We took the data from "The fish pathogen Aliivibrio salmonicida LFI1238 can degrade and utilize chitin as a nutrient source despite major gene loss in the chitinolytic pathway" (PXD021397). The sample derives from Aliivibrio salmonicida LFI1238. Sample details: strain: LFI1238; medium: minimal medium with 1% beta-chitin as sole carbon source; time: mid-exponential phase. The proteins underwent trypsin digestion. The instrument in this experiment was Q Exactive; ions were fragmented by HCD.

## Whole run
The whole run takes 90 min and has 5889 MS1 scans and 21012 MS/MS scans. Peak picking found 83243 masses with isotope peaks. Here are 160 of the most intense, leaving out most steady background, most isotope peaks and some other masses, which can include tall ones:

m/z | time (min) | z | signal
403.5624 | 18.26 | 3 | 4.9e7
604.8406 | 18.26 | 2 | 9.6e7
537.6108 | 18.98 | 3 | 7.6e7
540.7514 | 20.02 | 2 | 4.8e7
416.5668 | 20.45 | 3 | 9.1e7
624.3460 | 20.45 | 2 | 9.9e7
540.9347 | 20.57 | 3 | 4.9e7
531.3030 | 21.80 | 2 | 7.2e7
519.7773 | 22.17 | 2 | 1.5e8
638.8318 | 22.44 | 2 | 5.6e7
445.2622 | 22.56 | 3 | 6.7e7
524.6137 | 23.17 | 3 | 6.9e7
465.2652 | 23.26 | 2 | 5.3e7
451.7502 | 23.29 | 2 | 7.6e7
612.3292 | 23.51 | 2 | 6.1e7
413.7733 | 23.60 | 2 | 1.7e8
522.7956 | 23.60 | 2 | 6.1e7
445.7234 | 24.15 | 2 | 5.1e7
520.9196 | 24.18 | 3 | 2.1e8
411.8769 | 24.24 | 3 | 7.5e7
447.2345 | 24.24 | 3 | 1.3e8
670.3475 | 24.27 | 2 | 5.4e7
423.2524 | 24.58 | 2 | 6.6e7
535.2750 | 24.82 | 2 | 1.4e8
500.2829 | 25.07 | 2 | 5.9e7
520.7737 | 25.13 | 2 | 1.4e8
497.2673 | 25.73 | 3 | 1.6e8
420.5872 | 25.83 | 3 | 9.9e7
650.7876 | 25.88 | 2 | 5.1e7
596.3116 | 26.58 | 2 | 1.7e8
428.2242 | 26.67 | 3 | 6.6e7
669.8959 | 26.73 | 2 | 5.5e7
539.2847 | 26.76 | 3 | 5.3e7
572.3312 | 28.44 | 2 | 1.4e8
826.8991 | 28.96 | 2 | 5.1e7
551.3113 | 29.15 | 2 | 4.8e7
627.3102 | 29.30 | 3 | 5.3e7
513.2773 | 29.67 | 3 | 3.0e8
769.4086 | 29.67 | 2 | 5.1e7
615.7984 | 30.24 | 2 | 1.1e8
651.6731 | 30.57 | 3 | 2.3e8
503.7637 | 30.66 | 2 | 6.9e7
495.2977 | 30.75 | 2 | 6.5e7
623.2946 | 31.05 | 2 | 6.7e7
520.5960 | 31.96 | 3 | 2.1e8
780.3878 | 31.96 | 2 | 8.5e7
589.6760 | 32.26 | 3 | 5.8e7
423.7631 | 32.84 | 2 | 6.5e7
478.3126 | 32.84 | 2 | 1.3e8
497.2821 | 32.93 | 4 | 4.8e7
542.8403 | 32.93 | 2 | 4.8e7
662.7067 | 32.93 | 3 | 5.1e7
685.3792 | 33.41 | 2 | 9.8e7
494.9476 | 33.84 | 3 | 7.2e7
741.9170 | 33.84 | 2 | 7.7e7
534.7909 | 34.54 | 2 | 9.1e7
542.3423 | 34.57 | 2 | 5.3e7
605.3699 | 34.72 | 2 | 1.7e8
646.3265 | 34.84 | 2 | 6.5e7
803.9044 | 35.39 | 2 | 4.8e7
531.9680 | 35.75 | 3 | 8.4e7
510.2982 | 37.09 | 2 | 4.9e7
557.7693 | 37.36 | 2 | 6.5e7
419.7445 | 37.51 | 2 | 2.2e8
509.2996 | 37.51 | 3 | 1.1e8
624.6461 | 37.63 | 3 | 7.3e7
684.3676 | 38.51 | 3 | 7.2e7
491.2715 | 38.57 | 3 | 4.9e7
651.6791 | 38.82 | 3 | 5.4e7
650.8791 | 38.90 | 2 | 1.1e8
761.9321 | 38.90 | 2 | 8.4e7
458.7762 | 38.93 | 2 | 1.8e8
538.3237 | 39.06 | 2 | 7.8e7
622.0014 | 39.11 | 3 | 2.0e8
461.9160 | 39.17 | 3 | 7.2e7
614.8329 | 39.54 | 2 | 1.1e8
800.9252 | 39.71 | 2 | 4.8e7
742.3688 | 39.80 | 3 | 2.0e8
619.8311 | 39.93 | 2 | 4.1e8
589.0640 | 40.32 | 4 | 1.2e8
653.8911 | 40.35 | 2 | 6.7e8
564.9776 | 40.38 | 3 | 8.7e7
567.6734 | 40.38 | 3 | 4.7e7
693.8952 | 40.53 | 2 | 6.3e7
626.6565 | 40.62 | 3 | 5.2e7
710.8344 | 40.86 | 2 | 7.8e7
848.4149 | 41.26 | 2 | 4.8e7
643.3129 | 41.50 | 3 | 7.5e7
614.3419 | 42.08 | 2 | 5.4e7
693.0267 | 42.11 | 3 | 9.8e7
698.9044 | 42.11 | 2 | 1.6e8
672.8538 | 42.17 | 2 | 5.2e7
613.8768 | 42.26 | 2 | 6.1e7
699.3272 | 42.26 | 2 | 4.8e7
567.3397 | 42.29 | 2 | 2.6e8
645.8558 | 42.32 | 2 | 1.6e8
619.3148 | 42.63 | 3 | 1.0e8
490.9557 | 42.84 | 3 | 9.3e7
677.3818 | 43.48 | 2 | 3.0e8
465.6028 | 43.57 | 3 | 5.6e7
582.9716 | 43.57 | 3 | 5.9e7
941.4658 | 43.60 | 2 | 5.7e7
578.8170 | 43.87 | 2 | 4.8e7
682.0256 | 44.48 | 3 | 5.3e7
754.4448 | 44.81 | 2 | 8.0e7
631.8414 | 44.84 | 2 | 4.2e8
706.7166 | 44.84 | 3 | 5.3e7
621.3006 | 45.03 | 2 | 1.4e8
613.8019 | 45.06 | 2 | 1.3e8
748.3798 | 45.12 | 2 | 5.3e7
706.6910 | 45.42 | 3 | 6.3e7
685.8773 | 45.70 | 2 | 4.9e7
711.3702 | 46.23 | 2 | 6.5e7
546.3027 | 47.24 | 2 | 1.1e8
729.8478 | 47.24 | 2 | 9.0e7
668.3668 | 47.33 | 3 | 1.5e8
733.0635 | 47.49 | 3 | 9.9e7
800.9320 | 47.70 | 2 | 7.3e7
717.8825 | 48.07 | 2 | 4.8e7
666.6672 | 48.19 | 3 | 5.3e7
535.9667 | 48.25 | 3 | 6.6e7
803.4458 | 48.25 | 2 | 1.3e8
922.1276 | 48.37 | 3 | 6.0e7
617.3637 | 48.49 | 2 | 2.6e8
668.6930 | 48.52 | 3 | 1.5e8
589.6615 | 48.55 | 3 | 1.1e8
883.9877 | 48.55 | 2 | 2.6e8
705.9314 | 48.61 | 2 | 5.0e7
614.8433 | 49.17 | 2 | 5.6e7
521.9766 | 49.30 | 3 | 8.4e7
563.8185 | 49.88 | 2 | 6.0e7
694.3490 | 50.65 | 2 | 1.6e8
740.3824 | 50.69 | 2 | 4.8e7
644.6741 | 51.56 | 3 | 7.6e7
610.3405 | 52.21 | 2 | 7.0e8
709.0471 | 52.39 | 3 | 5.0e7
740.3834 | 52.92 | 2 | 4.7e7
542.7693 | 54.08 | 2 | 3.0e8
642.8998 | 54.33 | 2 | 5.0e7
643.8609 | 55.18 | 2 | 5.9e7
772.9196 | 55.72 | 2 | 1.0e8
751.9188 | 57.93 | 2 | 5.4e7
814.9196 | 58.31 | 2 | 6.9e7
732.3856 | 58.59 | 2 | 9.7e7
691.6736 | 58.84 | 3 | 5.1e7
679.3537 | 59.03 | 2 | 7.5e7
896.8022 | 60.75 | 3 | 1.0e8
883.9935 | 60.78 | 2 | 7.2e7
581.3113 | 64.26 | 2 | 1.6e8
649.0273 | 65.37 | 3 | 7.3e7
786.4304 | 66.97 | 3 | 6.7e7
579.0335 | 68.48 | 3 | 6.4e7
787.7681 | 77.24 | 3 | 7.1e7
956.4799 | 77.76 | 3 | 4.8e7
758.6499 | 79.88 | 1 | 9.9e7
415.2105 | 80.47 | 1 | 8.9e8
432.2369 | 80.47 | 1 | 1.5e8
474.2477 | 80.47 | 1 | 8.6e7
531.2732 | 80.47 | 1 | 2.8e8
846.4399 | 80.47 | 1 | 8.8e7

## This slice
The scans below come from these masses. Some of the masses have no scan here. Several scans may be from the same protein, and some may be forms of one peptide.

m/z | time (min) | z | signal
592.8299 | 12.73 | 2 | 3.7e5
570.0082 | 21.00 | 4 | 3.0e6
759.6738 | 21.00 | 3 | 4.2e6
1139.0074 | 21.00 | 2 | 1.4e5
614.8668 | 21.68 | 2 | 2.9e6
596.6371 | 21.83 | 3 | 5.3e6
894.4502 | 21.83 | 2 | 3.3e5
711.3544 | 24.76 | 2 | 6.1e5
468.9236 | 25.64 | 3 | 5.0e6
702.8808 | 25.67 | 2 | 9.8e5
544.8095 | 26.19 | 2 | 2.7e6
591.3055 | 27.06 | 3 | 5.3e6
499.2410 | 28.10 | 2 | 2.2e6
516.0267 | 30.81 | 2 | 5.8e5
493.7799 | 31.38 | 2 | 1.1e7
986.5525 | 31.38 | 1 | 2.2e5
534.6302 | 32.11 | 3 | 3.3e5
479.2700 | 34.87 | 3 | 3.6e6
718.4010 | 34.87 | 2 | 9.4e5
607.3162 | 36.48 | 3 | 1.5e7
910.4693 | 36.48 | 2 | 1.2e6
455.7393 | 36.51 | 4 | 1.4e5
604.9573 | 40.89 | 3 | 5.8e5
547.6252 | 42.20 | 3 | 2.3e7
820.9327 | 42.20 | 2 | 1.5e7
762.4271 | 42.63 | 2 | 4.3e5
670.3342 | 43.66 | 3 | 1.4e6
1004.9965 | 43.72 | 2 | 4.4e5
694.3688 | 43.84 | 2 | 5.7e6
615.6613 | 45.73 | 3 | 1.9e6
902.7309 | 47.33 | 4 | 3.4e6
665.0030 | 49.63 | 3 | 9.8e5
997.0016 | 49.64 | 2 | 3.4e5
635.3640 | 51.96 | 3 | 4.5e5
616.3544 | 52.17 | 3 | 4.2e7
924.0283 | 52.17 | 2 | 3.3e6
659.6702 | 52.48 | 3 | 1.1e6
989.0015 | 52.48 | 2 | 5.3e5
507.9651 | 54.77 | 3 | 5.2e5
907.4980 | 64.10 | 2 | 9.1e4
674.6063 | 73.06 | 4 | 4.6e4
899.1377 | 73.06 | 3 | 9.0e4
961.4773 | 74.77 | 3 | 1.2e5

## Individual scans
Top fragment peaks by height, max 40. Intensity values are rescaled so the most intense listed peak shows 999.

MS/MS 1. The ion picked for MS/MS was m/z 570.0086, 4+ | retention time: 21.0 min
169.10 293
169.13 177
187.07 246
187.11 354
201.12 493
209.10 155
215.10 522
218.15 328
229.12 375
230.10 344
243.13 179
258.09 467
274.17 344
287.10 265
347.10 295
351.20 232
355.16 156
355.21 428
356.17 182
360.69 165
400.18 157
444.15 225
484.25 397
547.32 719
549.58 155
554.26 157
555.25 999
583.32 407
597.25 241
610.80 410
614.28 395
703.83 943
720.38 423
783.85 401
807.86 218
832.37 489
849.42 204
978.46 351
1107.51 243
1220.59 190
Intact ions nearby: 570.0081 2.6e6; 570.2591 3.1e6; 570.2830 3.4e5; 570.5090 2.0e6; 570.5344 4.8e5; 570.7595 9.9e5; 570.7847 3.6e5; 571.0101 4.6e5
Matched peaks:
y2 218.15
y3 355.21
y4 484.25
y5 583.32
y6 720.38
y6²⁺ 360.69
y7 849.42
y8 978.46
y9 1107.51
y9²⁺ 554.26
y10 1220.59
y10²⁺ 610.80
y12²⁺ 703.83
y13²⁺ 783.85
y14²⁺ 832.37
y14³⁺ 555.25
b2 215.10
b6 614.28
y2-NH3 201.12
b6-NH3 597.25
a2 187.11
int(GE) 187.07
int(HA) 209.10
int(DL) 229.12
int(PC[+57.0215]-CO) 230.10
int(EL) 243.13
int(PC[+57.0215]) 258.09
int(DGN) 287.10
int(C[+57.0215]GE) 347.10
int(LDGN) 400.18
int(PC[+57.0215]GE) 444.15
Proposed peptide: VDLDGNPC[+57.0215]GELEEEHVEHAK (prob. 99%)

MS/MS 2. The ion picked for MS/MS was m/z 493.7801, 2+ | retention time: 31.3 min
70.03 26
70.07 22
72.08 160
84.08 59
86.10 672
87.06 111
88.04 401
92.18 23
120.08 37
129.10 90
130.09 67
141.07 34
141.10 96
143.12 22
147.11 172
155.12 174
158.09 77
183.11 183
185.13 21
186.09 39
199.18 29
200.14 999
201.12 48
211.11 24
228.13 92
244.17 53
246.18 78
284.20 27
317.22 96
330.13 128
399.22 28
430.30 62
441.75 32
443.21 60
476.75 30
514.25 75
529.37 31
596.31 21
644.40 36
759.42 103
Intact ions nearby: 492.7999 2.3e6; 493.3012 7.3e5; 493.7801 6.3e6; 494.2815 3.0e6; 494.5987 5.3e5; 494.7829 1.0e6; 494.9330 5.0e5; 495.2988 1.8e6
Matched peaks:
y1 147.11
y2 246.18
y3 317.22
y4 430.30
y5 529.37
y6 644.40
y7 759.42
b2 228.13
y1-H2O 129.10
y1-NH3 130.09
b2-NH3 211.11
a1 87.06
a2 200.14
int(LA) 185.13
int(VLA) 284.20
int(DDV) 330.13
int(DVLA) 399.22
int(IDDV) 443.21
imm(V) 72.08
imm(K-NH3) 84.08
imm(L/I) 86.10
imm(D) 88.04
Proposed peptide: NIDDVLAVK (prob. 99%)

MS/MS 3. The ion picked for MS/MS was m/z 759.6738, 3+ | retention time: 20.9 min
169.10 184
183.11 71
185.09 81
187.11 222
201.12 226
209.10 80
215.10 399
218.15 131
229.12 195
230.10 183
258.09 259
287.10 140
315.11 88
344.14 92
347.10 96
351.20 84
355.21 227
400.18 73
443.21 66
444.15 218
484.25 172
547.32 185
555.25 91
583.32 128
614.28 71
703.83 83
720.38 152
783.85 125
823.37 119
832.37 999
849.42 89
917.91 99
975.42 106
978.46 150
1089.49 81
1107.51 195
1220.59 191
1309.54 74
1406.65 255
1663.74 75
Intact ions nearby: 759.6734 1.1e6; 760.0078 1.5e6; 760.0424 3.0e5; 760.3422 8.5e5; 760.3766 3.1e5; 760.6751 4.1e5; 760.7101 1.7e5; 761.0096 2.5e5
Same neutral mass as scan 1, in a different charge state and at about the same time. The peaks in common include that scan's y6, y7, y8, y9, y10, y12²⁺, y13²⁺ and y14²⁺.
Matched peaks:
y2 218.15
y3 355.21
y4 484.25
y5 583.32
y6 720.38
y7 849.42
y8 978.46
y9 1107.51
y10 1220.59
y12 1406.65
y12²⁺ 703.83
y13²⁺ 783.85
y14 1663.74
y14²⁺ 832.37
y16²⁺ 917.91
y17²⁺ 975.42
b2 215.10
b4 443.21
b6 614.28
y2-NH3 201.12
y14-H2O²⁺ 823.37
a2 187.11
int(HA) 209.10
int(DL) 229.12
int(PC[+57.0215]-CO) 230.10
int(PC[+57.0215]) 258.09
int(DGN) 287.10
int(PC[+57.0215]G) 315.11
int(DLD) 344.14
int(C[+57.0215]GE) 347.10
int(LDGN) 400.18
int(PC[+57.0215]GE) 444.15
Proposed peptide: VDLDGNPC[+57.0215]GELEEEHVEHAK (prob. 99%)

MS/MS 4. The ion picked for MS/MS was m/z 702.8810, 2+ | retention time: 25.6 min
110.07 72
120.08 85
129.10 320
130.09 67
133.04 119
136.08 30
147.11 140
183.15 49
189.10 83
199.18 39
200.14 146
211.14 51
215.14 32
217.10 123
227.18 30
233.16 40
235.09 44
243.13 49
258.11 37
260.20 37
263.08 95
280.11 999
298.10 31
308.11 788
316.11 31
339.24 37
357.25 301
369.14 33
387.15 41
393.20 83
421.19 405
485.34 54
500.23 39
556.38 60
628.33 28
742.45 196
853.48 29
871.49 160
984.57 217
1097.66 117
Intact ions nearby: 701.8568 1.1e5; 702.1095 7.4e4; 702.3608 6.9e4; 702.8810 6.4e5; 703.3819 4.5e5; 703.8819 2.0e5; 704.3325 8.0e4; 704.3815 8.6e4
Matched peaks:
y1 147.11
y2 260.20
y3 357.25
y4 485.34
y5 556.38
y7 742.45
y8 871.49
y9 984.57
y10 1097.66
b2 308.11
b3 421.19
y1-H2O 129.10
y1-NH3 130.09
y3-H2O 339.24
y8-H2O 853.48
a1 133.04
a2 280.11
a3 393.20
int(PL-CO) 183.15
int(IL-CO) 199.18
int(AK) 200.14
int(PL) 211.14
int(LE-CO) 215.14
int(IL) 227.18
int(LE) 243.13
int(GEA) 258.11
int(EGE-H2O) 298.10
int(EGE) 316.11
int(EGEA) 387.15
imm(F) 120.08
Proposed peptide: C[+57.0215]FILEGEAKPLK (prob. 99%)

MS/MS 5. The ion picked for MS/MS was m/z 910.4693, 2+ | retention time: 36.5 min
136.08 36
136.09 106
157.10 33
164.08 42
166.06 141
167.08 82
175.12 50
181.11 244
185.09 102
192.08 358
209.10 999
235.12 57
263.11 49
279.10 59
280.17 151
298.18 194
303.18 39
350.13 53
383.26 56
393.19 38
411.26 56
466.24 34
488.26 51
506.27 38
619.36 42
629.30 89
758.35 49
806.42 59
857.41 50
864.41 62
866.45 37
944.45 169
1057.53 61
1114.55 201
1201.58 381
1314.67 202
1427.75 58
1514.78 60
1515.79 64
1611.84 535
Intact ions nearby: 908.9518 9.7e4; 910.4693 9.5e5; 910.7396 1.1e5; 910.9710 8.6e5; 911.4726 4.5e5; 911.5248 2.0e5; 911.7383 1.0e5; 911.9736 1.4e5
Matched peaks:
y1 175.12
y3 303.18
y4 466.24
y5 629.30
y6 758.35
y7 857.41
y8 944.45
y9 1057.53
y10 1114.55
y11 1201.58
y12 1314.67
y13 1427.75
y14 1514.78
y15 1611.84
y15²⁺ 806.42
b2 209.10
b4 393.19
b5 506.27
b6 619.36
b5-H2O 488.26
a2 181.11
int(PS-CO) 157.10
int(PS-H2O) 167.08
int(PS) 185.09
int(HP) 235.12
int(PSL-H2O) 280.17
int(PSL) 298.18
int(PSLL) 411.26
imm(Y) 136.08
y14 isotope 1515.79
Proposed peptide: AHPSLLSGLSVEYYGAR (prob. 99%)

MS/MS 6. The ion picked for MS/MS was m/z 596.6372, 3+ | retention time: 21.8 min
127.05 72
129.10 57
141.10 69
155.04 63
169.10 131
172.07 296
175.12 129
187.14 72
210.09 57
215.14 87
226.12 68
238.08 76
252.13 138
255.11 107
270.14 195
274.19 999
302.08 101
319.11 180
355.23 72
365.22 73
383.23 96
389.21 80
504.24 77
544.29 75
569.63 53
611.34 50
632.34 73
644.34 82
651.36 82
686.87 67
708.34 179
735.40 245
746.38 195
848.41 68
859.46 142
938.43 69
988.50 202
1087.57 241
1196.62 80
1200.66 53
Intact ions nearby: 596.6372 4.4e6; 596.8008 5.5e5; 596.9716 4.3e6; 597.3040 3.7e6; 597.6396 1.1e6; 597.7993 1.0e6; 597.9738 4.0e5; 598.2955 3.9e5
Matched peaks:
y1 175.12
y2 274.19
y3 389.21
y4 504.24
y5 632.34
y6 746.38
y7 859.46
y8 988.50
y9 1087.57
y9²⁺ 544.29
y10 1200.66
y11²⁺ 651.36
y12²⁺ 686.87
y13²⁺ 735.40
b2 172.07
b3 319.11
b2-NH3 155.04
b3-CH4SO 255.11
b3-NH3 302.08
int(PA-CO) 141.10
int(PA) 169.10
int(TI-CO) 187.14
int(TI) 215.14
int(PAT-H2O) 252.13
int(PAT) 270.14
int(PATI) 383.23
int(PATIVE) 611.34
Proposed peptide: GNM[+15.9949]PATIVEINKDDVR (prob. 99%)

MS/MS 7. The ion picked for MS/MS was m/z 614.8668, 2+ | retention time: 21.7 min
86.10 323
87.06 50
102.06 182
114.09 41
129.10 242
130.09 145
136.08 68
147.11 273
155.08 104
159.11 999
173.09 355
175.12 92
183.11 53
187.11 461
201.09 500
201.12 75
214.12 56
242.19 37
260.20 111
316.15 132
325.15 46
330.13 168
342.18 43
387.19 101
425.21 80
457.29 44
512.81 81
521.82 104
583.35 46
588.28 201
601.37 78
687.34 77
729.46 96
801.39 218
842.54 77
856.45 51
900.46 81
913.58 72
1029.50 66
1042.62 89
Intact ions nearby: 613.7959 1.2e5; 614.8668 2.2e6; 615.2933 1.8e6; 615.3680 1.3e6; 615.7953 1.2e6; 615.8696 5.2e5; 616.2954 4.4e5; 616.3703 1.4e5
Matched peaks:
y1 147.11
y2 260.20
y5 601.37
y6 729.46
y7 842.54
y8 913.58
y8²⁺ 457.29
y9 1042.62
y9²⁺ 521.82
b2 187.11
b3 316.15
b4 387.19
b8 856.45
y1-H2O 129.10
y1-NH3 130.09
y2-H2O 242.19
y9-H2O²⁺ 512.81
a2 159.11
int(EA-CO) 173.09
int(EA) 201.09
int(NNL) 342.18
imm(L/I) 86.10
imm(N) 87.06
imm(E) 102.06
Proposed peptide: SVEALKNNLLK (prob. 99%)

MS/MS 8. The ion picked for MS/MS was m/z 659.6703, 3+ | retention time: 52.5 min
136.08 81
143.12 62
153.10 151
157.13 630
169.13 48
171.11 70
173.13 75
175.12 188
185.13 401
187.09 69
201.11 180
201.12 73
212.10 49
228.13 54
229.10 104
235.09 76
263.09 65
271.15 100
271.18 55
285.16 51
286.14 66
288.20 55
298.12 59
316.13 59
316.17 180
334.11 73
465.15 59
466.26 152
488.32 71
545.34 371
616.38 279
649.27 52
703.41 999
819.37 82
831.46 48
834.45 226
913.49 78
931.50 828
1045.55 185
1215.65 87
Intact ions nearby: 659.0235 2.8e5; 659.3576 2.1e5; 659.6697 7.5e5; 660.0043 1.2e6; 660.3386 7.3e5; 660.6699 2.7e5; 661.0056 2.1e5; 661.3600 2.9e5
Matched peaks:
y1 175.12
y2 288.20
y4 488.32
y5 545.34
y6 616.38
y7 703.41
y8 834.45
y9 931.50
y9²⁺ 466.26
y10 1045.55
y12 1215.65
b2 185.13
b3 316.17
b6 649.27
b8 819.37
y2-NH3 271.18
y9-H2O 913.49
a2 157.13
int(LG-CO) 143.12
int(LG) 171.11
int(TV-CO) 173.13
int(PM-CO) 201.11
int(TV) 201.12
int(NP) 212.10
int(LN) 228.13
int(PM) 229.10
int(MM-CO) 235.09
int(MM) 263.09
int(GLN) 285.16
int(DLG) 286.14
int(PMS-H2O) 298.12
int(PMS) 316.13
int(MSD) 334.11
int(MMSD) 465.15
Proposed peptide: AIMMSDLGLNPMSAGTVIR (prob. 99%)

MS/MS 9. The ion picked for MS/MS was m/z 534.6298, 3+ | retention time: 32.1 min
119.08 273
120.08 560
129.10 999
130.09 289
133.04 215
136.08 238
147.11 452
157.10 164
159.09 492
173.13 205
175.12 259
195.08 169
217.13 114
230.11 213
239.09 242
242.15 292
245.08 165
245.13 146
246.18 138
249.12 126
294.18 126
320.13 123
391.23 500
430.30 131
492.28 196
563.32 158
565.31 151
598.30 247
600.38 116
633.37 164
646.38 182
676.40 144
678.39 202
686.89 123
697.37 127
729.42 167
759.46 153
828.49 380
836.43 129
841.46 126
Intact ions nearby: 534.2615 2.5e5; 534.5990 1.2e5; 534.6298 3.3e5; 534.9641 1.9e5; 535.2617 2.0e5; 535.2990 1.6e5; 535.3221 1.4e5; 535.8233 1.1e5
Matched peaks:
y1 147.11
y2 246.18
y4 430.30
y6 646.38
y7 759.46
y12²⁺ 686.89
b2 230.11
y1-H2O 129.10
y1-NH3 130.09
Proposed peptide: TQDEIQKLTDIAVK (prob. 90%)
Another precursor seems to contribute: TM[+15.9949]ASTVSAC[+57.0215]LATPFK (3+, m/z 534.26): y2 294.18, b3 320.13, y3 391.23, y4 492.28, y5 563.32, y6 676.40, y7 836.43

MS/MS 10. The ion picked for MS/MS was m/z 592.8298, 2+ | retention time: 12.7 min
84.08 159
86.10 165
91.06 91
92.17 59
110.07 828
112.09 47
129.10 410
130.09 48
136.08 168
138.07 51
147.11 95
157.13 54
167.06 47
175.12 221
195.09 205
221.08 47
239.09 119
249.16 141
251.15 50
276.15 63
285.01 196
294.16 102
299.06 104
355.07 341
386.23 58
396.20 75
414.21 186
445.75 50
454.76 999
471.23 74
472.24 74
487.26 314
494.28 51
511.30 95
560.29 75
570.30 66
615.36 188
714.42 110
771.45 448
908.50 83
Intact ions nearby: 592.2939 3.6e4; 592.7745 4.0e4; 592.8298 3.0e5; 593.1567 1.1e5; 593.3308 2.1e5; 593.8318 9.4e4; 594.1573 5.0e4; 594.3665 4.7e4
Matched peaks:
y1 175.12
y5 487.26
y6 615.36
y7 714.42
y8 771.45
y8²⁺ 386.23
y9 908.50
y9²⁺ 454.76
y10²⁺ 511.30
b3 414.21
b4 471.23
b5 570.30
y9-H2O²⁺ 445.75
b3-H2O 396.20
a2 249.16
int(HG) 195.09
int(LH) 251.15
int(HGV) 294.16
imm(K-NH3) 84.08
imm(L/I) 86.10
imm(H) 110.07
imm(R-NH3) 112.09
imm(Y) 136.08
Proposed peptide: YLHGVKPGASR (prob. 99%)

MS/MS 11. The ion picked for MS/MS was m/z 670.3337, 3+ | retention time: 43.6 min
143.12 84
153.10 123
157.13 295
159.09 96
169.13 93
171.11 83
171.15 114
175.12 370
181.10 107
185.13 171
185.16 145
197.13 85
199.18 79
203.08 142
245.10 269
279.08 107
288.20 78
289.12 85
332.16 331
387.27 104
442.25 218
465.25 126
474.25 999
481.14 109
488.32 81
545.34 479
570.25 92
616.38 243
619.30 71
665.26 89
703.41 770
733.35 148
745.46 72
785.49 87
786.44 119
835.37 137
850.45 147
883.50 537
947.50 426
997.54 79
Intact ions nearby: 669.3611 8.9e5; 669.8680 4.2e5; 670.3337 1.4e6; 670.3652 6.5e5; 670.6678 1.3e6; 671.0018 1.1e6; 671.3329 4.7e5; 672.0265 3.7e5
Compared with scan 8, the neutral mass is about 31.99 Da heavier. Shared peaks include that scan's b2, y1, y2, y4, y5, y6 and y7.
Matched peaks:
y1 175.12
y2 288.20
y3 387.27
y4 488.32
y5 545.34
y6 616.38
y7 703.41
y8 850.45
y9 947.50
y9²⁺ 474.25
b2 185.13
b3 332.16
b6 665.26
b8 835.37
y8-CH4SO 786.44
y9-CH4SO 883.50
y9-CH4SO²⁺ 442.25
y9-H2O²⁺ 465.25
y10-CH4SO 997.54
a2 157.13
int(LG-CO) 143.12
int(LG) 171.11
int(PM[+15.9949]) 245.10
int(M[+15.9949]M) 279.08
int(M[+15.9949]MSD) 481.14
Proposed peptide: AIM[+15.9949]MSDLGLNPM[+15.9949]SAGTVIR (prob. 95%)

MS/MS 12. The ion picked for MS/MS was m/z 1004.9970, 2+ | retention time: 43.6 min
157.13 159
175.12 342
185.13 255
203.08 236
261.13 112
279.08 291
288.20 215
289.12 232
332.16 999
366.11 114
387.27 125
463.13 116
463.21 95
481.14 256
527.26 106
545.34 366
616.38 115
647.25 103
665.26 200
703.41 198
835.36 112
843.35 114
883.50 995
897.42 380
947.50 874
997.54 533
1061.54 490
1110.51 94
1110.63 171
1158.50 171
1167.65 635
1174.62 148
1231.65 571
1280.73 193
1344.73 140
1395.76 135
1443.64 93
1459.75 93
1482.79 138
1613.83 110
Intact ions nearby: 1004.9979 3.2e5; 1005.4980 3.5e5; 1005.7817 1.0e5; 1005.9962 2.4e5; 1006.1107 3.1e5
Same neutral mass as scan 11, in a different charge state and at about the same time. Shared peaks include that scan's b8, y1, y2, y3, y5, y6, y7 and y9.
Matched peaks:
y1 175.12
y2 288.20
y3 387.27
y5 545.34
y6 616.38
y7 703.41
y9 947.50
y10 1061.54
y11 1174.62
y12 1231.65
y13 1344.73
y14 1459.75
b2 185.13
b3 332.16
b4 463.21
b6 665.26
b8 835.36
y9-CH4SO 883.50
y10-CH4SO 997.54
y11-CH4SO 1110.63
y12-CH4SO 1167.65
y13-CH4SO 1280.73
y14-CH4SO 1395.76
y15-CH4SO 1482.79
y16-CH4SO 1613.83
b6-H2O 647.25
a2 157.13
int(IM[+15.9949]) 261.13
int(M[+15.9949]M) 279.08
int(M[+15.9949]MS) 366.11
int(M[+15.9949]MSD) 481.14
Proposed peptide: AIM[+15.9949]MSDLGLNPM[+15.9949]SAGTVIR (prob. 95%)

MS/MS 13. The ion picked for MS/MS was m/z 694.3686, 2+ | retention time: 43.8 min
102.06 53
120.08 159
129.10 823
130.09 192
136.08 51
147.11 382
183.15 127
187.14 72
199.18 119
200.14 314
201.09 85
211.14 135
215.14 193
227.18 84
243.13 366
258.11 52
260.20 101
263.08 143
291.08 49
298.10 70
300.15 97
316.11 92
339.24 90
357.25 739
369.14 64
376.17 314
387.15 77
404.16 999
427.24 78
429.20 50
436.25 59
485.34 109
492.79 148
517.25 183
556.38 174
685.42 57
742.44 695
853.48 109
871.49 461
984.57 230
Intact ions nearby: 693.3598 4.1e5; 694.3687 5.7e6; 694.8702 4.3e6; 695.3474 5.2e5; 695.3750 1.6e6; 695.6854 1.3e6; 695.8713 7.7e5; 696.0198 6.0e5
Relative to scan 4, this peptide measures about 17.02 Da lighter. Shared peaks include that scan's y1, y2, y3, y4, y5, y7, y8 and y9. Shifted by that mass: scan 4's b2 to 291.08, b3 to 404.16.
Matched peaks:
y1 147.11
y2 260.20
y3 357.25
y4 485.34
y5 556.38
y6 685.42
y7 742.44
y8 871.49
y8²⁺ 436.25
y9 984.57
y9²⁺ 492.79
b2 291.08
b3 404.16
b4 517.25
y1-H2O 129.10
y1-NH3 130.09
y3-H2O 339.24
y8-H2O 853.48
y8-H2O²⁺ 427.24
a2 263.08
a3 376.17
int(PL-CO) 183.15
int(IL-CO) 199.18
int(AK) 200.14
int(EA) 201.09
int(PL) 211.14
int(LE-CO) 215.14
int(IL) 227.18
int(LE) 243.13
int(GEA) 258.11
int(EGE-H2O) 298.10
int(LEG) 300.15
int(EGE) 316.11
int(EGEA) 387.15
int(LEGE) 429.20
imm(E) 102.06
imm(F) 120.08
Proposed peptide: C[+39.9949]FILEGEAKPLK (prob. 75%)

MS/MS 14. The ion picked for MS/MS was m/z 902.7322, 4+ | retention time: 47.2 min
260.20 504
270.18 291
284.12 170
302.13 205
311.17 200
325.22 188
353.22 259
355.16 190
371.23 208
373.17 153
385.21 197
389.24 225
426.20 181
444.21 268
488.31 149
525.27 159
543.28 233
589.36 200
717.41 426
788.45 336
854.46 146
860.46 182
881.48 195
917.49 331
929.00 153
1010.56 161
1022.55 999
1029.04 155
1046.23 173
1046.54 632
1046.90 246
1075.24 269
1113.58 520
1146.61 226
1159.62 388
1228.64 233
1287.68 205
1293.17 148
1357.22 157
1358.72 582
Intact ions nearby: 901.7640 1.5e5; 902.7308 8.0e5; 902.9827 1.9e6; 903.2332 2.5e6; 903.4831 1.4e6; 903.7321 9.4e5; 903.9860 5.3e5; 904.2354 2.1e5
Matched peaks: no assignments
Proposed peptide: no peptide assigned

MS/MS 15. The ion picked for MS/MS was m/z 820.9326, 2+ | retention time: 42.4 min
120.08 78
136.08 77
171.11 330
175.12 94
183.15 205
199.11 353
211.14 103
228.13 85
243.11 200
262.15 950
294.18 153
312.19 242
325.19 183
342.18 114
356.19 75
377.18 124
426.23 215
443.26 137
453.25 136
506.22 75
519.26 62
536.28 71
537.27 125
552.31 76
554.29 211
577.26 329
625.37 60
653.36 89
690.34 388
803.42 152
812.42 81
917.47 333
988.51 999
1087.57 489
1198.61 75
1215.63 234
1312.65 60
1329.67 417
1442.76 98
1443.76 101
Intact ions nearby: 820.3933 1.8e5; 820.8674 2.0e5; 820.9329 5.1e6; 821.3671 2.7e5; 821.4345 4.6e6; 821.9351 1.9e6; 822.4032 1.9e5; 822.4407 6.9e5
Matched peaks:
y1 175.12
y2 262.15
y3 377.18
y4 506.22
y5 577.26
y6 690.34
y7 803.42
y8 917.47
y9 988.51
y10 1087.57
y11 1215.63
y12 1329.67
y13 1442.76
b2 199.11
b3 312.19
b4 426.23
b5 554.29
b6 653.36
y11-NH3 1198.61
y12-NH3 1312.65
b3-H2O 294.18
b5-H2O 536.28
b5-NH3 537.27
a2 171.11
a6 625.37
parent-NH3²⁺ 812.42
int(PI-CO) 183.15
int(PI) 211.14
int(IN) 228.13
int(NQ) 243.11
int(PIN) 325.19
int(NQV) 342.18
int(INQ) 356.19
int(PINQ) 453.25
int(PINQV) 552.31
y13 isotope 1443.76
Proposed peptide: TPINQVANIIAEDSR (prob. 99%)

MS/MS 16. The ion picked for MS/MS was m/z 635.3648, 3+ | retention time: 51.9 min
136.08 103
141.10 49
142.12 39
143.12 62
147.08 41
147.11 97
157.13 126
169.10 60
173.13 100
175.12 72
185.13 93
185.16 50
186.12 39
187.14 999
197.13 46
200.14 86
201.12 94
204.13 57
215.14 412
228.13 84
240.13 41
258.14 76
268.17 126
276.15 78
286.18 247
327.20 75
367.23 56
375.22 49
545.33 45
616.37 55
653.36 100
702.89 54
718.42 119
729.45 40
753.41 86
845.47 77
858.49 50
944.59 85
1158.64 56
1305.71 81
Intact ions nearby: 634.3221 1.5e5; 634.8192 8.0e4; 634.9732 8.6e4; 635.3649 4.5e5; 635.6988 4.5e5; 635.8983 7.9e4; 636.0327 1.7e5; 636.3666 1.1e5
Matched peaks:
y1 147.11
y2 276.15
y3 375.22
y5 545.33
y6 616.37
y7 729.45
y8 858.49
y10 1158.64
y11 1305.71
y11²⁺ 653.36
y12²⁺ 702.89
y13²⁺ 753.41
y15²⁺ 845.47
b2 215.14
b3 286.18
y2-H2O 258.14
b2-H2O 197.13
b3-H2O 268.17
a2 187.14
int(LA-CO) 157.13
int(TV-CO) 173.13
int(LA) 185.13
int(TV) 201.12
Proposed peptide: TLAITVFDK[+57.0215]ELAGLVEK (prob. 65%); or TLAITVFD[+57.0215]KELAGLVEK (prob. 5%)
Localization is not certain.

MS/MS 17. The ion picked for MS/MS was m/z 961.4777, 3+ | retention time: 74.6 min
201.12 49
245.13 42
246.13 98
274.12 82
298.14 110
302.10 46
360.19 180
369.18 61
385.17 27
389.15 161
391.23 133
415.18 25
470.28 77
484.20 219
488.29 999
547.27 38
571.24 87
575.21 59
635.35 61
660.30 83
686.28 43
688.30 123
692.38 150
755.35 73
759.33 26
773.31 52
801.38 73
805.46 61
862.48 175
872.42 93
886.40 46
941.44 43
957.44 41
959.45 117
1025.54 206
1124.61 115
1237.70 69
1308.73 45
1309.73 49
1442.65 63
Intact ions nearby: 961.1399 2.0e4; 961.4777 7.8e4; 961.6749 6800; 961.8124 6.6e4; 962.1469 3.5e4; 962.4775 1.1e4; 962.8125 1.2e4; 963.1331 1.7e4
Matched peaks: no assignments
Proposed peptide: unassigned

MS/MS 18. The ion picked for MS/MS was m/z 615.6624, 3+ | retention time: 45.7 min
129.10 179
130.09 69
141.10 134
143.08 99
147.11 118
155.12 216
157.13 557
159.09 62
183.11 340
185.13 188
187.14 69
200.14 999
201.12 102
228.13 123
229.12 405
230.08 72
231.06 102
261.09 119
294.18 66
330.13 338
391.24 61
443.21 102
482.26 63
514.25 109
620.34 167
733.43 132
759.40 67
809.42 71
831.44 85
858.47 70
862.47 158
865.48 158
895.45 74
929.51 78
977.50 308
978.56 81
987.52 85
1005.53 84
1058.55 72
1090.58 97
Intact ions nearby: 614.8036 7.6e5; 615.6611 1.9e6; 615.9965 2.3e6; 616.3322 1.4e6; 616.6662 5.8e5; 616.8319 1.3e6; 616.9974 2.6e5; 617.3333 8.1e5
Matched peaks:
y8 1005.53
y14²⁺ 809.42
b2 228.13
y2-H2O 229.12
y8-H2O 987.52
a2 200.14
int(DDV) 330.13
int(IDDV) 443.21
Proposed peptide: NIDDVLAVKEKELMEV (prob. 60%)

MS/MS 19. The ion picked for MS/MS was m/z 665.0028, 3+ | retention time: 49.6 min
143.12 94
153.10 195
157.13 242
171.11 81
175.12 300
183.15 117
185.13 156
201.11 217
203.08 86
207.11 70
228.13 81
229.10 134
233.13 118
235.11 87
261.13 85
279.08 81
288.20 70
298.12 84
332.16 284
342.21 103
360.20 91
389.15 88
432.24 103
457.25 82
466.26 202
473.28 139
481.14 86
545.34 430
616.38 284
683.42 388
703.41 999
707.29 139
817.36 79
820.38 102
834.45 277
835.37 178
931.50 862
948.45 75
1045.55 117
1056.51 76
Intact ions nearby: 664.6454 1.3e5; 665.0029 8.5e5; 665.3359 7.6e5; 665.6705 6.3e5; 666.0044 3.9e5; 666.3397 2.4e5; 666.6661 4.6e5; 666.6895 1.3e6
Against scan 11, this peptide measures about 15.99 Da lighter. The peaks in common include that scan's b2, b3, b8, y1, y2, y5, y6 and y7. Moved by the same mass, divided by the ion's charge: scan 11's y8 to 834.45, y9 to 931.50, y9²⁺ to 466.26.
Matched peaks:
y1 175.12
y2 288.20
y5 545.34
y6 616.38
y7 703.41
y8 834.45
y9 931.50
y9²⁺ 466.26
y10 1045.55
b2 185.13
b3 332.16
b8 835.37
b9 948.45
y9-H2O²⁺ 457.25
b8-H2O 817.36
a2 157.13
int(LG-CO) 143.12
int(LG) 171.11
int(PM-CO) 201.11
int(LN) 228.13
int(PM) 229.10
int(IM[+15.9949]-CO) 233.13
int(IM[+15.9949]) 261.13
int(M[+15.9949]M) 279.08
int(M[+15.9949]MSD) 481.14
Proposed peptide: AIM[+15.9949]MSDLGLNPMSAGTVIR (prob. 95%)

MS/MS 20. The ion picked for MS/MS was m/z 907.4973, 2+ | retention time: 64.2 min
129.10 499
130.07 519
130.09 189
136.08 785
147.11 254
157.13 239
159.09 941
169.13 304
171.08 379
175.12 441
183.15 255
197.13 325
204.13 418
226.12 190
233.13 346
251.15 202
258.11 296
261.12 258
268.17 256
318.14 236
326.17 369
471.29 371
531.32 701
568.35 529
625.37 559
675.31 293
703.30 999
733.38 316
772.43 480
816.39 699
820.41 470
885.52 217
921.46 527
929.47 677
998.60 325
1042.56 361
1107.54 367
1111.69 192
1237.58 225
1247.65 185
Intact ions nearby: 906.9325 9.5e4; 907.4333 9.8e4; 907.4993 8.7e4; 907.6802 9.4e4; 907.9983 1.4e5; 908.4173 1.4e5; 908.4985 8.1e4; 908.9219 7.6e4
Matched peaks:
y1 147.11
y2 204.13
y5 471.29
y6 568.35
y7 625.37
y8 772.43
y9 885.52
y10 998.60
y11 1111.69
b6 703.30
b7 816.39
b8 929.47
b9 1042.56
y1-H2O 129.10
y1-NH3 130.09
a6 675.31
int(PGL) 268.17
int(PLD) 326.17
Proposed peptide: [-17.0265]-QEPLDHLLIFGPPGLGK (prob. 99%)

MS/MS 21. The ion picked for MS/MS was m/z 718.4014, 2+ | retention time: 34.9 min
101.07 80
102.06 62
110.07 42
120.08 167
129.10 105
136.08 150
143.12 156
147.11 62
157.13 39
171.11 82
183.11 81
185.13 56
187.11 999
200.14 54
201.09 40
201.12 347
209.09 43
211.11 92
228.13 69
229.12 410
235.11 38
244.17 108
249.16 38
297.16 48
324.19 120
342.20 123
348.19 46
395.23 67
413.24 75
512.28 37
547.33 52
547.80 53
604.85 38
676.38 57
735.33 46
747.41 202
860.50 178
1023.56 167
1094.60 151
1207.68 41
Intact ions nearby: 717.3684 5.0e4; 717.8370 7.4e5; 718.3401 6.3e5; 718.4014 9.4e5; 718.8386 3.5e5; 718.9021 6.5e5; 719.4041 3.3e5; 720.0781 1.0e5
Matched peaks:
y1 147.11
y2 244.17
y4 547.33
y5 676.38
y6 747.41
y7 860.50
y8 1023.56
y8²⁺ 512.28
y9 1094.60
y9²⁺ 547.80
y10 1207.68
b2 229.12
b3 342.20
b4 413.24
y1-H2O 129.10
b2-H2O 211.11
b3-H2O 324.19
b4-H2O 395.23
a1 102.06
a2 201.12
int(IA-CO) 157.13
int(IA) 185.13
int(AE) 201.09
int(AY) 235.11
int(IAY) 348.19
imm(F) 120.08
imm(Y) 136.08
Proposed peptide: EVIAYIAERFPK (prob. 99%)

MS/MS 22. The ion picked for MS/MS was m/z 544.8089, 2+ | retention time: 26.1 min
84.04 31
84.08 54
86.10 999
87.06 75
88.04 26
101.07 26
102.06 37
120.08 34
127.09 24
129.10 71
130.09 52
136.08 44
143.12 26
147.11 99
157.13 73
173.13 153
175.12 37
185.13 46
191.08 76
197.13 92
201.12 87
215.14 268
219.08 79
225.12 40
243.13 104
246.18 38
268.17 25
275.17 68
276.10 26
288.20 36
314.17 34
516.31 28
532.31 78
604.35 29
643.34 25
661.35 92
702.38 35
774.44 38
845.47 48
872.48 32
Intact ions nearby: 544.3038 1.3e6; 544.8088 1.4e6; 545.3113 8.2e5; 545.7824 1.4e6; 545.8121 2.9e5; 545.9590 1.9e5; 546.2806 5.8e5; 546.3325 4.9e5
Matched peaks:
y1 147.11
y3 275.17
y6 532.31
y7 661.35
y8 774.44
y9 845.47
b2 243.13
b3 314.17
y1-H2O 129.10
y1-NH3 130.09
y2-NH3 201.12
b2-H2O 225.12
a1 102.06
a2 215.14
int(LA-CO) 157.13
int(LA) 185.13
imm(E-H2O) 84.04
imm(K-NH3) 84.08
imm(L/I) 86.10
Proposed peptide: ELALESGIGAK as its M+1 isotope (prob. 85%)

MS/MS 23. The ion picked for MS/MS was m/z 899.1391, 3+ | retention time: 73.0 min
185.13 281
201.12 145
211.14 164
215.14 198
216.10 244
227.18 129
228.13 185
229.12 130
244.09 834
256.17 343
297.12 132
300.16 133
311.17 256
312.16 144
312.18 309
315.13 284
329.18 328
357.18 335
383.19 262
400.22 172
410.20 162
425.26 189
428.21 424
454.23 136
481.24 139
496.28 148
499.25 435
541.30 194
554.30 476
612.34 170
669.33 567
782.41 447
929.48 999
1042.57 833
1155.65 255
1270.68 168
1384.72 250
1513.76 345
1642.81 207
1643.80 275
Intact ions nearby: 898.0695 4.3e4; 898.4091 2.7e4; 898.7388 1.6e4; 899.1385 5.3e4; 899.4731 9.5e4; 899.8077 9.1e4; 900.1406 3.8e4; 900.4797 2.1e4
Matched peaks:
y2 312.18
y3 425.26
y4 554.30
y5 669.33
y6 782.41
y7 929.48
y8 1042.57
y9 1155.65
y10 1270.68
y11 1384.72
y12 1513.76
y13 1642.81
b3 244.09
b4 357.18
b5 428.21
b6 499.25
b7 612.34
b5-H2O 410.20
b6-H2O 481.24
a3 216.10
a4 329.18
a5 400.22
int(LA) 185.13
int(DL-CO) 201.12
int(LT) 215.14
int(LL) 227.18
int(NL) 228.13
int(DL) 229.12
int(LAA) 256.17
int(DLA) 300.16
y13 isotope 1643.80
Proposed peptide: AGDLAALLTNLEENDILFIDEIHR (prob. 99%)

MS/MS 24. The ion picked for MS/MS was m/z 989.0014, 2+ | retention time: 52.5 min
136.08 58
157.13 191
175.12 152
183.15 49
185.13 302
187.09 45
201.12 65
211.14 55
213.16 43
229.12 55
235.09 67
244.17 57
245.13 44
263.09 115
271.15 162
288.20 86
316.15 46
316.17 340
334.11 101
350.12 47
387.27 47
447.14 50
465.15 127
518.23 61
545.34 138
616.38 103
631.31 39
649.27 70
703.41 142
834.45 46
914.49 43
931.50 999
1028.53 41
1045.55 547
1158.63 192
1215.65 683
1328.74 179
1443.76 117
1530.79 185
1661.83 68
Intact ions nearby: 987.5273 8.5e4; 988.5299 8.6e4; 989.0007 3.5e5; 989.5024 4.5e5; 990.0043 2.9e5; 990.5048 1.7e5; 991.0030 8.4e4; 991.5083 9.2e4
Same neutral mass as scan 8, in a different charge state and at about the same time. Recurring here: that scan's y2, y5, y6, y7, y8, y9, y10 and y12.
Matched peaks:
y1 175.12
y2 288.20
y3 387.27
y5 545.34
y6 616.38
y7 703.41
y8 834.45
y9 931.50
y10 1045.55
y11 1158.63
y12 1215.65
y13 1328.74
y14 1443.76
y15 1530.79
y16 1661.83
b2 185.13
b3 316.17
b6 649.27
y10-NH3 1028.53
a2 157.13
int(TV) 201.12
int(VI) 213.16
int(DL) 229.12
int(MM-CO) 235.09
int(IM) 245.13
int(MM) 263.09
int(SDL) 316.15
int(MSD) 334.11
int(MMS) 350.12
int(MMSD) 465.15
Proposed peptide: AIMMSDLGLNPMSAGTVIR (prob. 99%)

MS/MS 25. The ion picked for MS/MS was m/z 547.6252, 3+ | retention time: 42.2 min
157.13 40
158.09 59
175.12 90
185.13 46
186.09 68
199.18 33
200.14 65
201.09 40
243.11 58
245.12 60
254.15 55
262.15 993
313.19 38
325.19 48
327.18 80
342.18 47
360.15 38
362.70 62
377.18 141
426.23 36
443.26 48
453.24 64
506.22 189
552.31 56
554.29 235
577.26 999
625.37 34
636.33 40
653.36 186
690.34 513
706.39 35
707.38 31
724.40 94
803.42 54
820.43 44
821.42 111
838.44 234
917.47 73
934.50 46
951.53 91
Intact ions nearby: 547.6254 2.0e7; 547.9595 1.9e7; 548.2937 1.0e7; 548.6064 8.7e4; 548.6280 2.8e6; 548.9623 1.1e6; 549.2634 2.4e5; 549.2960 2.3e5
The same neutral mass as scan 15, in a different charge state and at about the same time. Recurring here: that scan's y1, y2, y3, y4, y5, y6, y7 and y8.
Matched peaks:
y1 175.12
y2 262.15
y3 377.18
y4 506.22
y5 577.26
y6 690.34
y7 803.42
y8 917.47
b4 426.23
b5 554.29
b6 653.36
b7 724.40
b8 838.44
b9 951.53
y1-NH3 158.09
y2-NH3 245.12
y3-NH3 360.15
b6-NH3 636.33
b7-H2O 706.39
b7-NH3 707.38
b8-H2O 820.43
b8-NH3 821.42
b9-NH3 934.50
a6 625.37
int(IA-CO) 157.13
int(IA) 185.13
int(AN) 186.09
int(AE) 201.09
int(NQ) 243.11
int(PIN) 325.19
int(NQV) 342.18
int(PINQ) 453.24
int(PINQV) 552.31
Proposed peptide: TPINQVANIIAEDSR (prob. 99%)

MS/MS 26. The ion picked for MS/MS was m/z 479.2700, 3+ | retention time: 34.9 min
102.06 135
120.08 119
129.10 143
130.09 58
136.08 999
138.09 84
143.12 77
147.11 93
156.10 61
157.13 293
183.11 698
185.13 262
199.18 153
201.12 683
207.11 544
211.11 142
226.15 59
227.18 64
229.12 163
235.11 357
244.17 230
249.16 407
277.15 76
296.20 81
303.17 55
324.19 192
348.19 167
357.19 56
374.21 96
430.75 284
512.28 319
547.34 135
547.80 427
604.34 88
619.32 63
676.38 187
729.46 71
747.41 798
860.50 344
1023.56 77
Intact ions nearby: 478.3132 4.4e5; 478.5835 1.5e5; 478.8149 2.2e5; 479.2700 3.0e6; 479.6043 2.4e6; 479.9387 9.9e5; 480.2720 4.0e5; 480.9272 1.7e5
Same neutral mass as scan 21, at another charge and at about the same time. The peaks in common include scan 21's y2, y4, y5, y6, y7, y8, y8²⁺ and y9²⁺.
Matched peaks:
y1 147.11
y2 244.17
y4 547.34
y5 676.38
y6 747.41
y6²⁺ 374.21
y7 860.50
y7²⁺ 430.75
y8 1023.56
y8²⁺ 512.28
y9²⁺ 547.80
y10²⁺ 604.34
b2 229.12
y1-H2O 129.10
y1-NH3 130.09
y2-H2O 226.15
b2-H2O 211.11
b3-H2O 324.19
a1 102.06
a2 201.12
int(IA-CO) 157.13
int(IA) 185.13
int(AY-CO) 207.11
int(AY) 235.11
int(YI-CO) 249.16
int(YI) 277.15
int(IAY) 348.19
int(AER) 357.19
imm(F) 120.08
imm(Y) 136.08
Proposed peptide: EVIAYIAERFPK (prob. 99%)

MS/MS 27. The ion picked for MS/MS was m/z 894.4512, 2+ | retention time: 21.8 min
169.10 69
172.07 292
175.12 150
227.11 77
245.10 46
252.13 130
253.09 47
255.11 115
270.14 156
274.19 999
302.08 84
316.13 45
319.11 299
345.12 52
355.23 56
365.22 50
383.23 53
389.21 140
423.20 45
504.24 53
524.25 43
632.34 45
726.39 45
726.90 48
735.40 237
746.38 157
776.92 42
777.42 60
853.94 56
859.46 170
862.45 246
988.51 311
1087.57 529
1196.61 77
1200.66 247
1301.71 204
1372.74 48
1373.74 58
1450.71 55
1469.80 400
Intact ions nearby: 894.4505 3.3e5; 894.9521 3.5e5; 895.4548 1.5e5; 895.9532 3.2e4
Same neutral mass as scan 6, in a different charge state and at about the same time. Shared peaks include that scan's y4, y5, y6, y7, y8, y9, y10 and y13²⁺.
Matched peaks:
y1 175.12
y2 274.19
y3 389.21
y4 504.24
y5 632.34
y6 746.38
y7 859.46
y8 988.51
y9 1087.57
y10 1200.66
y11 1301.71
y12 1372.74
y13 1469.80
y13²⁺ 735.40
b2 172.07
b3 319.11
y13-H2O²⁺ 726.39
b3-CH4SO 255.11
b3-NH3 302.08
b5-CH4SO 423.20
b6-CH4SO 524.25
b14-CH4SO 1450.71
parent-CH4SO²⁺ 862.45
int(PA) 169.10
int(M[+15.9949]P) 245.10
int(PAT-H2O) 252.13
int(PAT) 270.14
int(M[+15.9949]PA) 316.13
int(PATI) 383.23
y13-H2O²⁺ isotope 726.90
y12 isotope 1373.74
Proposed peptide: GNM[+15.9949]PATIVEINKDDVR (prob. 99%)

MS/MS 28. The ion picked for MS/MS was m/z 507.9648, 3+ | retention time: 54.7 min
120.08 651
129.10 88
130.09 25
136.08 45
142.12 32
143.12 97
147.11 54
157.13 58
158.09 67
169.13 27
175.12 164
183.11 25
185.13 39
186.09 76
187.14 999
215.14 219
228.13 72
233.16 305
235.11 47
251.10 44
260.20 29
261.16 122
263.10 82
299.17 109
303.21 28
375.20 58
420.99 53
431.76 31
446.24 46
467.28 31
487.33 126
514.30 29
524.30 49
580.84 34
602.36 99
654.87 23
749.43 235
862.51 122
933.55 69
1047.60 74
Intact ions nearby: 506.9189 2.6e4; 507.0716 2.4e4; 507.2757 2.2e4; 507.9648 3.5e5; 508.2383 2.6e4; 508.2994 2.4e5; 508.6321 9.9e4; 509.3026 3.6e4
Matched peaks:
y1 175.12
y2 303.21
y4 487.33
y5 602.36
y6 749.43
y7 862.51
y7²⁺ 431.76
y8 933.55
y8²⁺ 467.28
y9 1047.60
y9²⁺ 524.30
y10²⁺ 580.84
b2 215.14
y1-NH3 158.09
a2 187.14
int(AL-CO) 157.13
int(AL) 185.13
int(NA) 186.09
int(LN) 228.13
int(LF-CO) 233.16
int(FD-CO) 235.11
int(LF) 261.16
int(FD) 263.10
int(LNA) 299.17
int(FLN) 375.20
int(FLNA) 446.24
imm(F) 120.08
Proposed peptide: TLFLNALFDAIKR (prob. 99%)

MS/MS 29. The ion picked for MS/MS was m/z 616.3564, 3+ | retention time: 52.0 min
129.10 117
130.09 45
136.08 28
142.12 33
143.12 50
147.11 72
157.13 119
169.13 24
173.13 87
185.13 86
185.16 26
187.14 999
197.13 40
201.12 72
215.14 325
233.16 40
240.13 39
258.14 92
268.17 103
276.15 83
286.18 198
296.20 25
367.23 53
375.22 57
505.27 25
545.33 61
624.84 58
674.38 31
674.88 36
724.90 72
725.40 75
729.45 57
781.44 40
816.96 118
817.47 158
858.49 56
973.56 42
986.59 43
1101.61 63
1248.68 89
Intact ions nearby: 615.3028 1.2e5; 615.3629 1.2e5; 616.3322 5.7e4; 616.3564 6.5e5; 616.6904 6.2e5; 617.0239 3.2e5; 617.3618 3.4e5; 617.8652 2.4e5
Matched peaks:
y1 147.11
y2 276.15
y3 375.22
y5 545.33
y7 729.45
y8 858.49
y9 986.59
y10 1101.61
y11 1248.68
y11²⁺ 624.84
y12²⁺ 674.38
y13²⁺ 724.90
y14²⁺ 781.44
y15²⁺ 816.96
b2 215.14
b3 286.18
y1-H2O 129.10
y1-NH3 130.09
y2-H2O 258.14
b2-H2O 197.13
b3-H2O 268.17
a2 187.14
int(LA-CO) 157.13
int(TV-CO) 173.13
int(LA) 185.13
int(TV) 201.12
y12²⁺ isotope 674.88
y13²⁺ isotope 725.40
y15²⁺ isotope 817.47
Proposed peptide: TLAITVFDKELAGLVEK (prob. 99%)

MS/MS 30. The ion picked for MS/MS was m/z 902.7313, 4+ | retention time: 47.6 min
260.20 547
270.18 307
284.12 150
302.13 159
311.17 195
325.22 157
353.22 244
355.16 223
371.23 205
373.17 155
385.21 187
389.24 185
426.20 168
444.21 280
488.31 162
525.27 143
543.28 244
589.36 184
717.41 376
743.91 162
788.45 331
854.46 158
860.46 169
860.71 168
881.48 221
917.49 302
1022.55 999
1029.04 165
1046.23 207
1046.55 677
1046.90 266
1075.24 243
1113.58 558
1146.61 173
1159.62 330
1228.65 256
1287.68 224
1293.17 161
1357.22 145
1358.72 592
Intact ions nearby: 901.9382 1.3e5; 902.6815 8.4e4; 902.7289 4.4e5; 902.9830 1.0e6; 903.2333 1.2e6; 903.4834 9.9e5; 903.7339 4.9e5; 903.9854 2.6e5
Matched peaks: no assignments
Proposed peptide: unknown

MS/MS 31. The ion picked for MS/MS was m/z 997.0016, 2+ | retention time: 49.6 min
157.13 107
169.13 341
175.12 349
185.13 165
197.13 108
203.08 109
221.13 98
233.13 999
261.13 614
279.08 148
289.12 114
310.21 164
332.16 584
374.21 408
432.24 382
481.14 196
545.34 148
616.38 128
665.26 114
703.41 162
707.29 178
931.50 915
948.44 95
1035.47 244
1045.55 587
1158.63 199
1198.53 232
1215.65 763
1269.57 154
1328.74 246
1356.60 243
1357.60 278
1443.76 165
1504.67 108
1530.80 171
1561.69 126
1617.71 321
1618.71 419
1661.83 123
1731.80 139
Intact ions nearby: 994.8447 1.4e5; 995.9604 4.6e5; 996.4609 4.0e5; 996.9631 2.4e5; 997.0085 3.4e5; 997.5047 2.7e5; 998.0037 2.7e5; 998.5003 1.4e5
The same neutral mass as scan 19, at another charge and at about the same time. Recurring here: that scan's b2, b3, y1, y5, y6, y7, y9 and y10.
Matched peaks:
y1 175.12
y5 545.34
y6 616.38
y7 703.41
y9 931.50
y10 1045.55
y11 1158.63
y12 1215.65
y13 1328.74
y14 1443.76
y15 1530.80
y16 1661.83
b2 185.13
b3 332.16
b6 665.26
a2 157.13
int(IM[+15.9949]-CO) 233.13
int(IM[+15.9949]) 261.13
int(M[+15.9949]M) 279.08
int(M[+15.9949]MSD) 481.14
Proposed peptide: AIM[+15.9949]MSDLGLNPMSAGTVIR (prob. 99%)

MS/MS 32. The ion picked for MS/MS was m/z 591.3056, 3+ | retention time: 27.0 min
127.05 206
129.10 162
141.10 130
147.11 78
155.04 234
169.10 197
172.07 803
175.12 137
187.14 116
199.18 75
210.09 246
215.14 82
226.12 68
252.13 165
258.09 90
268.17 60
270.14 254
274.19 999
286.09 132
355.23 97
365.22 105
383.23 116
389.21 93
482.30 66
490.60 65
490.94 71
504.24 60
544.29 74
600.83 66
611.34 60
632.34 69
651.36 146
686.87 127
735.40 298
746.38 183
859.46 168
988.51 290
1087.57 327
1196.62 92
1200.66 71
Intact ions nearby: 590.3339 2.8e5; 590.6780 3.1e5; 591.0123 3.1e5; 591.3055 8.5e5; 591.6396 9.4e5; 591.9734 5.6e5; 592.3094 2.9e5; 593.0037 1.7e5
Compared with scan 27, this peptide measures about 15.99 Da lighter. Recurring here: that scan's y4, y5, y6, y7, y8, y9, y10 and y13²⁺.
Matched peaks:
y1 175.12
y2 274.19
y3 389.21
y4 504.24
y5 632.34
y6 746.38
y7 859.46
y8 988.51
y9 1087.57
y9²⁺ 544.29
y10 1200.66
y10²⁺ 600.83
y11²⁺ 651.36
y12²⁺ 686.87
y13²⁺ 735.40
y13³⁺ 490.60
b2 172.07
b2-NH3 155.04
b3-NH3 286.09
int(PA-CO) 141.10
int(PA) 169.10
int(TI-CO) 187.14
int(TI) 215.14
int(PAT-H2O) 252.13
int(PAT) 270.14
int(PATI) 383.23
int(PATIV) 482.30
int(PATIVE) 611.34
y13³⁺ isotope 490.94
Proposed peptide: GNMPATIVEINKDDVR (prob. 99%)

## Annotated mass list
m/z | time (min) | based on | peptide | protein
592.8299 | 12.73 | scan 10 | YLHGVKPGASR | proQ
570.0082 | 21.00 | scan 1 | VDLDGNPC[+57.0215]GELEEEHVEHAK | proQ
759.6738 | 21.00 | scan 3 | VDLDGNPC[+57.0215]GELEEEHVEHAK | proQ
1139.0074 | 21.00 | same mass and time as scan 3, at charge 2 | VDLDGNPC[+57.0215]GELEEEHVEHAK | proQ
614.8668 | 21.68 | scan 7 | SVEALKNNLLK | frr
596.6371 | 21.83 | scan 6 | GNM[+15.9949]PATIVEINKDDVR | proQ
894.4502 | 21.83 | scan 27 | GNM[+15.9949]PATIVEINKDDVR | proQ
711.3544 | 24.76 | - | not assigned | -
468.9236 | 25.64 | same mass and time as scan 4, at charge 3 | C[+57.0215]FILEGEAKPLK | proQ
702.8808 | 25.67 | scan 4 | C[+57.0215]FILEGEAKPLK | proQ
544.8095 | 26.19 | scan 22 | ELALESGIGAK as its M+1 isotope | -
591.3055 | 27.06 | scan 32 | GNMPATIVEINKDDVR | proQ
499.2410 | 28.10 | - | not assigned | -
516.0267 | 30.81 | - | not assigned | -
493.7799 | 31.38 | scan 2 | NIDDVLAVK | frr
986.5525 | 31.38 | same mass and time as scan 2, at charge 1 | NIDDVLAVK | frr
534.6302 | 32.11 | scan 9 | TQDEIQKLTDIAVK | frr
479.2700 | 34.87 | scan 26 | EVIAYIAERFPK | proQ
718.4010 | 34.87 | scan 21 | EVIAYIAERFPK | proQ
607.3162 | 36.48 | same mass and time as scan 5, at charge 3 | AHPSLLSGLSVEYYGAR | frr
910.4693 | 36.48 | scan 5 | AHPSLLSGLSVEYYGAR | frr
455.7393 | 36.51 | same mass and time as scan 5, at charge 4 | AHPSLLSGLSVEYYGAR | frr
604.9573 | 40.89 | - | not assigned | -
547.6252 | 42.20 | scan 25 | TPINQVANIIAEDSR | frr
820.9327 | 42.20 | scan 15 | TPINQVANIIAEDSR | frr
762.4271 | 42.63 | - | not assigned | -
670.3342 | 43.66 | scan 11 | AIM[+15.9949]MSDLGLNPM[+15.9949]SAGTVIR | frr
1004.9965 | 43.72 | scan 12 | AIM[+15.9949]MSDLGLNPM[+15.9949]SAGTVIR | frr
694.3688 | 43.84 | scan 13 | C[+39.9949]FILEGEAKPLK (uncertain) | proQ, if the peptide is right
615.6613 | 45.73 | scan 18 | NIDDVLAVKEKELMEV (uncertain) | frr, if the peptide is right
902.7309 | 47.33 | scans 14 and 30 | not assigned | -
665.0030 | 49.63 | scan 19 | AIM[+15.9949]MSDLGLNPMSAGTVIR | frr
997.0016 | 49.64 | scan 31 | AIM[+15.9949]MSDLGLNPMSAGTVIR | frr
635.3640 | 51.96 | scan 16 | TLAITVFDK[+57.0215]ELAGLVEK (uncertain) | frr, if the peptide is right
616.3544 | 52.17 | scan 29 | TLAITVFDKELAGLVEK | frr
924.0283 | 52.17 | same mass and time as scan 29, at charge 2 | TLAITVFDKELAGLVEK | frr
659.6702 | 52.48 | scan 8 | AIMMSDLGLNPMSAGTVIR | frr
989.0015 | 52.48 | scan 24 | AIMMSDLGLNPMSAGTVIR | frr
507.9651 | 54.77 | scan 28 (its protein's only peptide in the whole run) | TLFLNALFDAIKR | AAA+ ATPase domain-containing protein (B6ES13) (rests on one peptide)
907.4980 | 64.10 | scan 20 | [-17.0265]-QEPLDHLLIFGPPGLGK | ruvB
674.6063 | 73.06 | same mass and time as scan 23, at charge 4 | AGDLAALLTNLEENDILFIDEIHR | ruvB
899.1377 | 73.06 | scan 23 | AGDLAALLTNLEENDILFIDEIHR | ruvB
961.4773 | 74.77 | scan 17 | not assigned | -

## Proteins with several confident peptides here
- Scans 1, 3, 4, 6, 10, 21, 26, 27 and 32: 5 peptides of RNA chaperone ProQ (proQ, B6ELC5). These scans cover residues 12-35, 70-100 and 177-192 of its 210 residues. Scan 13 may belong here too.
- Scans 2, 5, 7, 8, 9, 11, 12, 15, 19, 24, 25, 29 and 31: 7 peptides of Ribosome-recycling factor (frr, B6EK54). These scans cover residues 16-26, 32-99 and 156-178 of its 185 residues. Scans 16 and 18 may belong here too.
- Scans 20 and 23: 2 peptides of Holliday junction branch migration complex subunit RuvB (ruvB, B6EGJ4). These scans cover residues 54-70 and 96-119 of its 337 residues.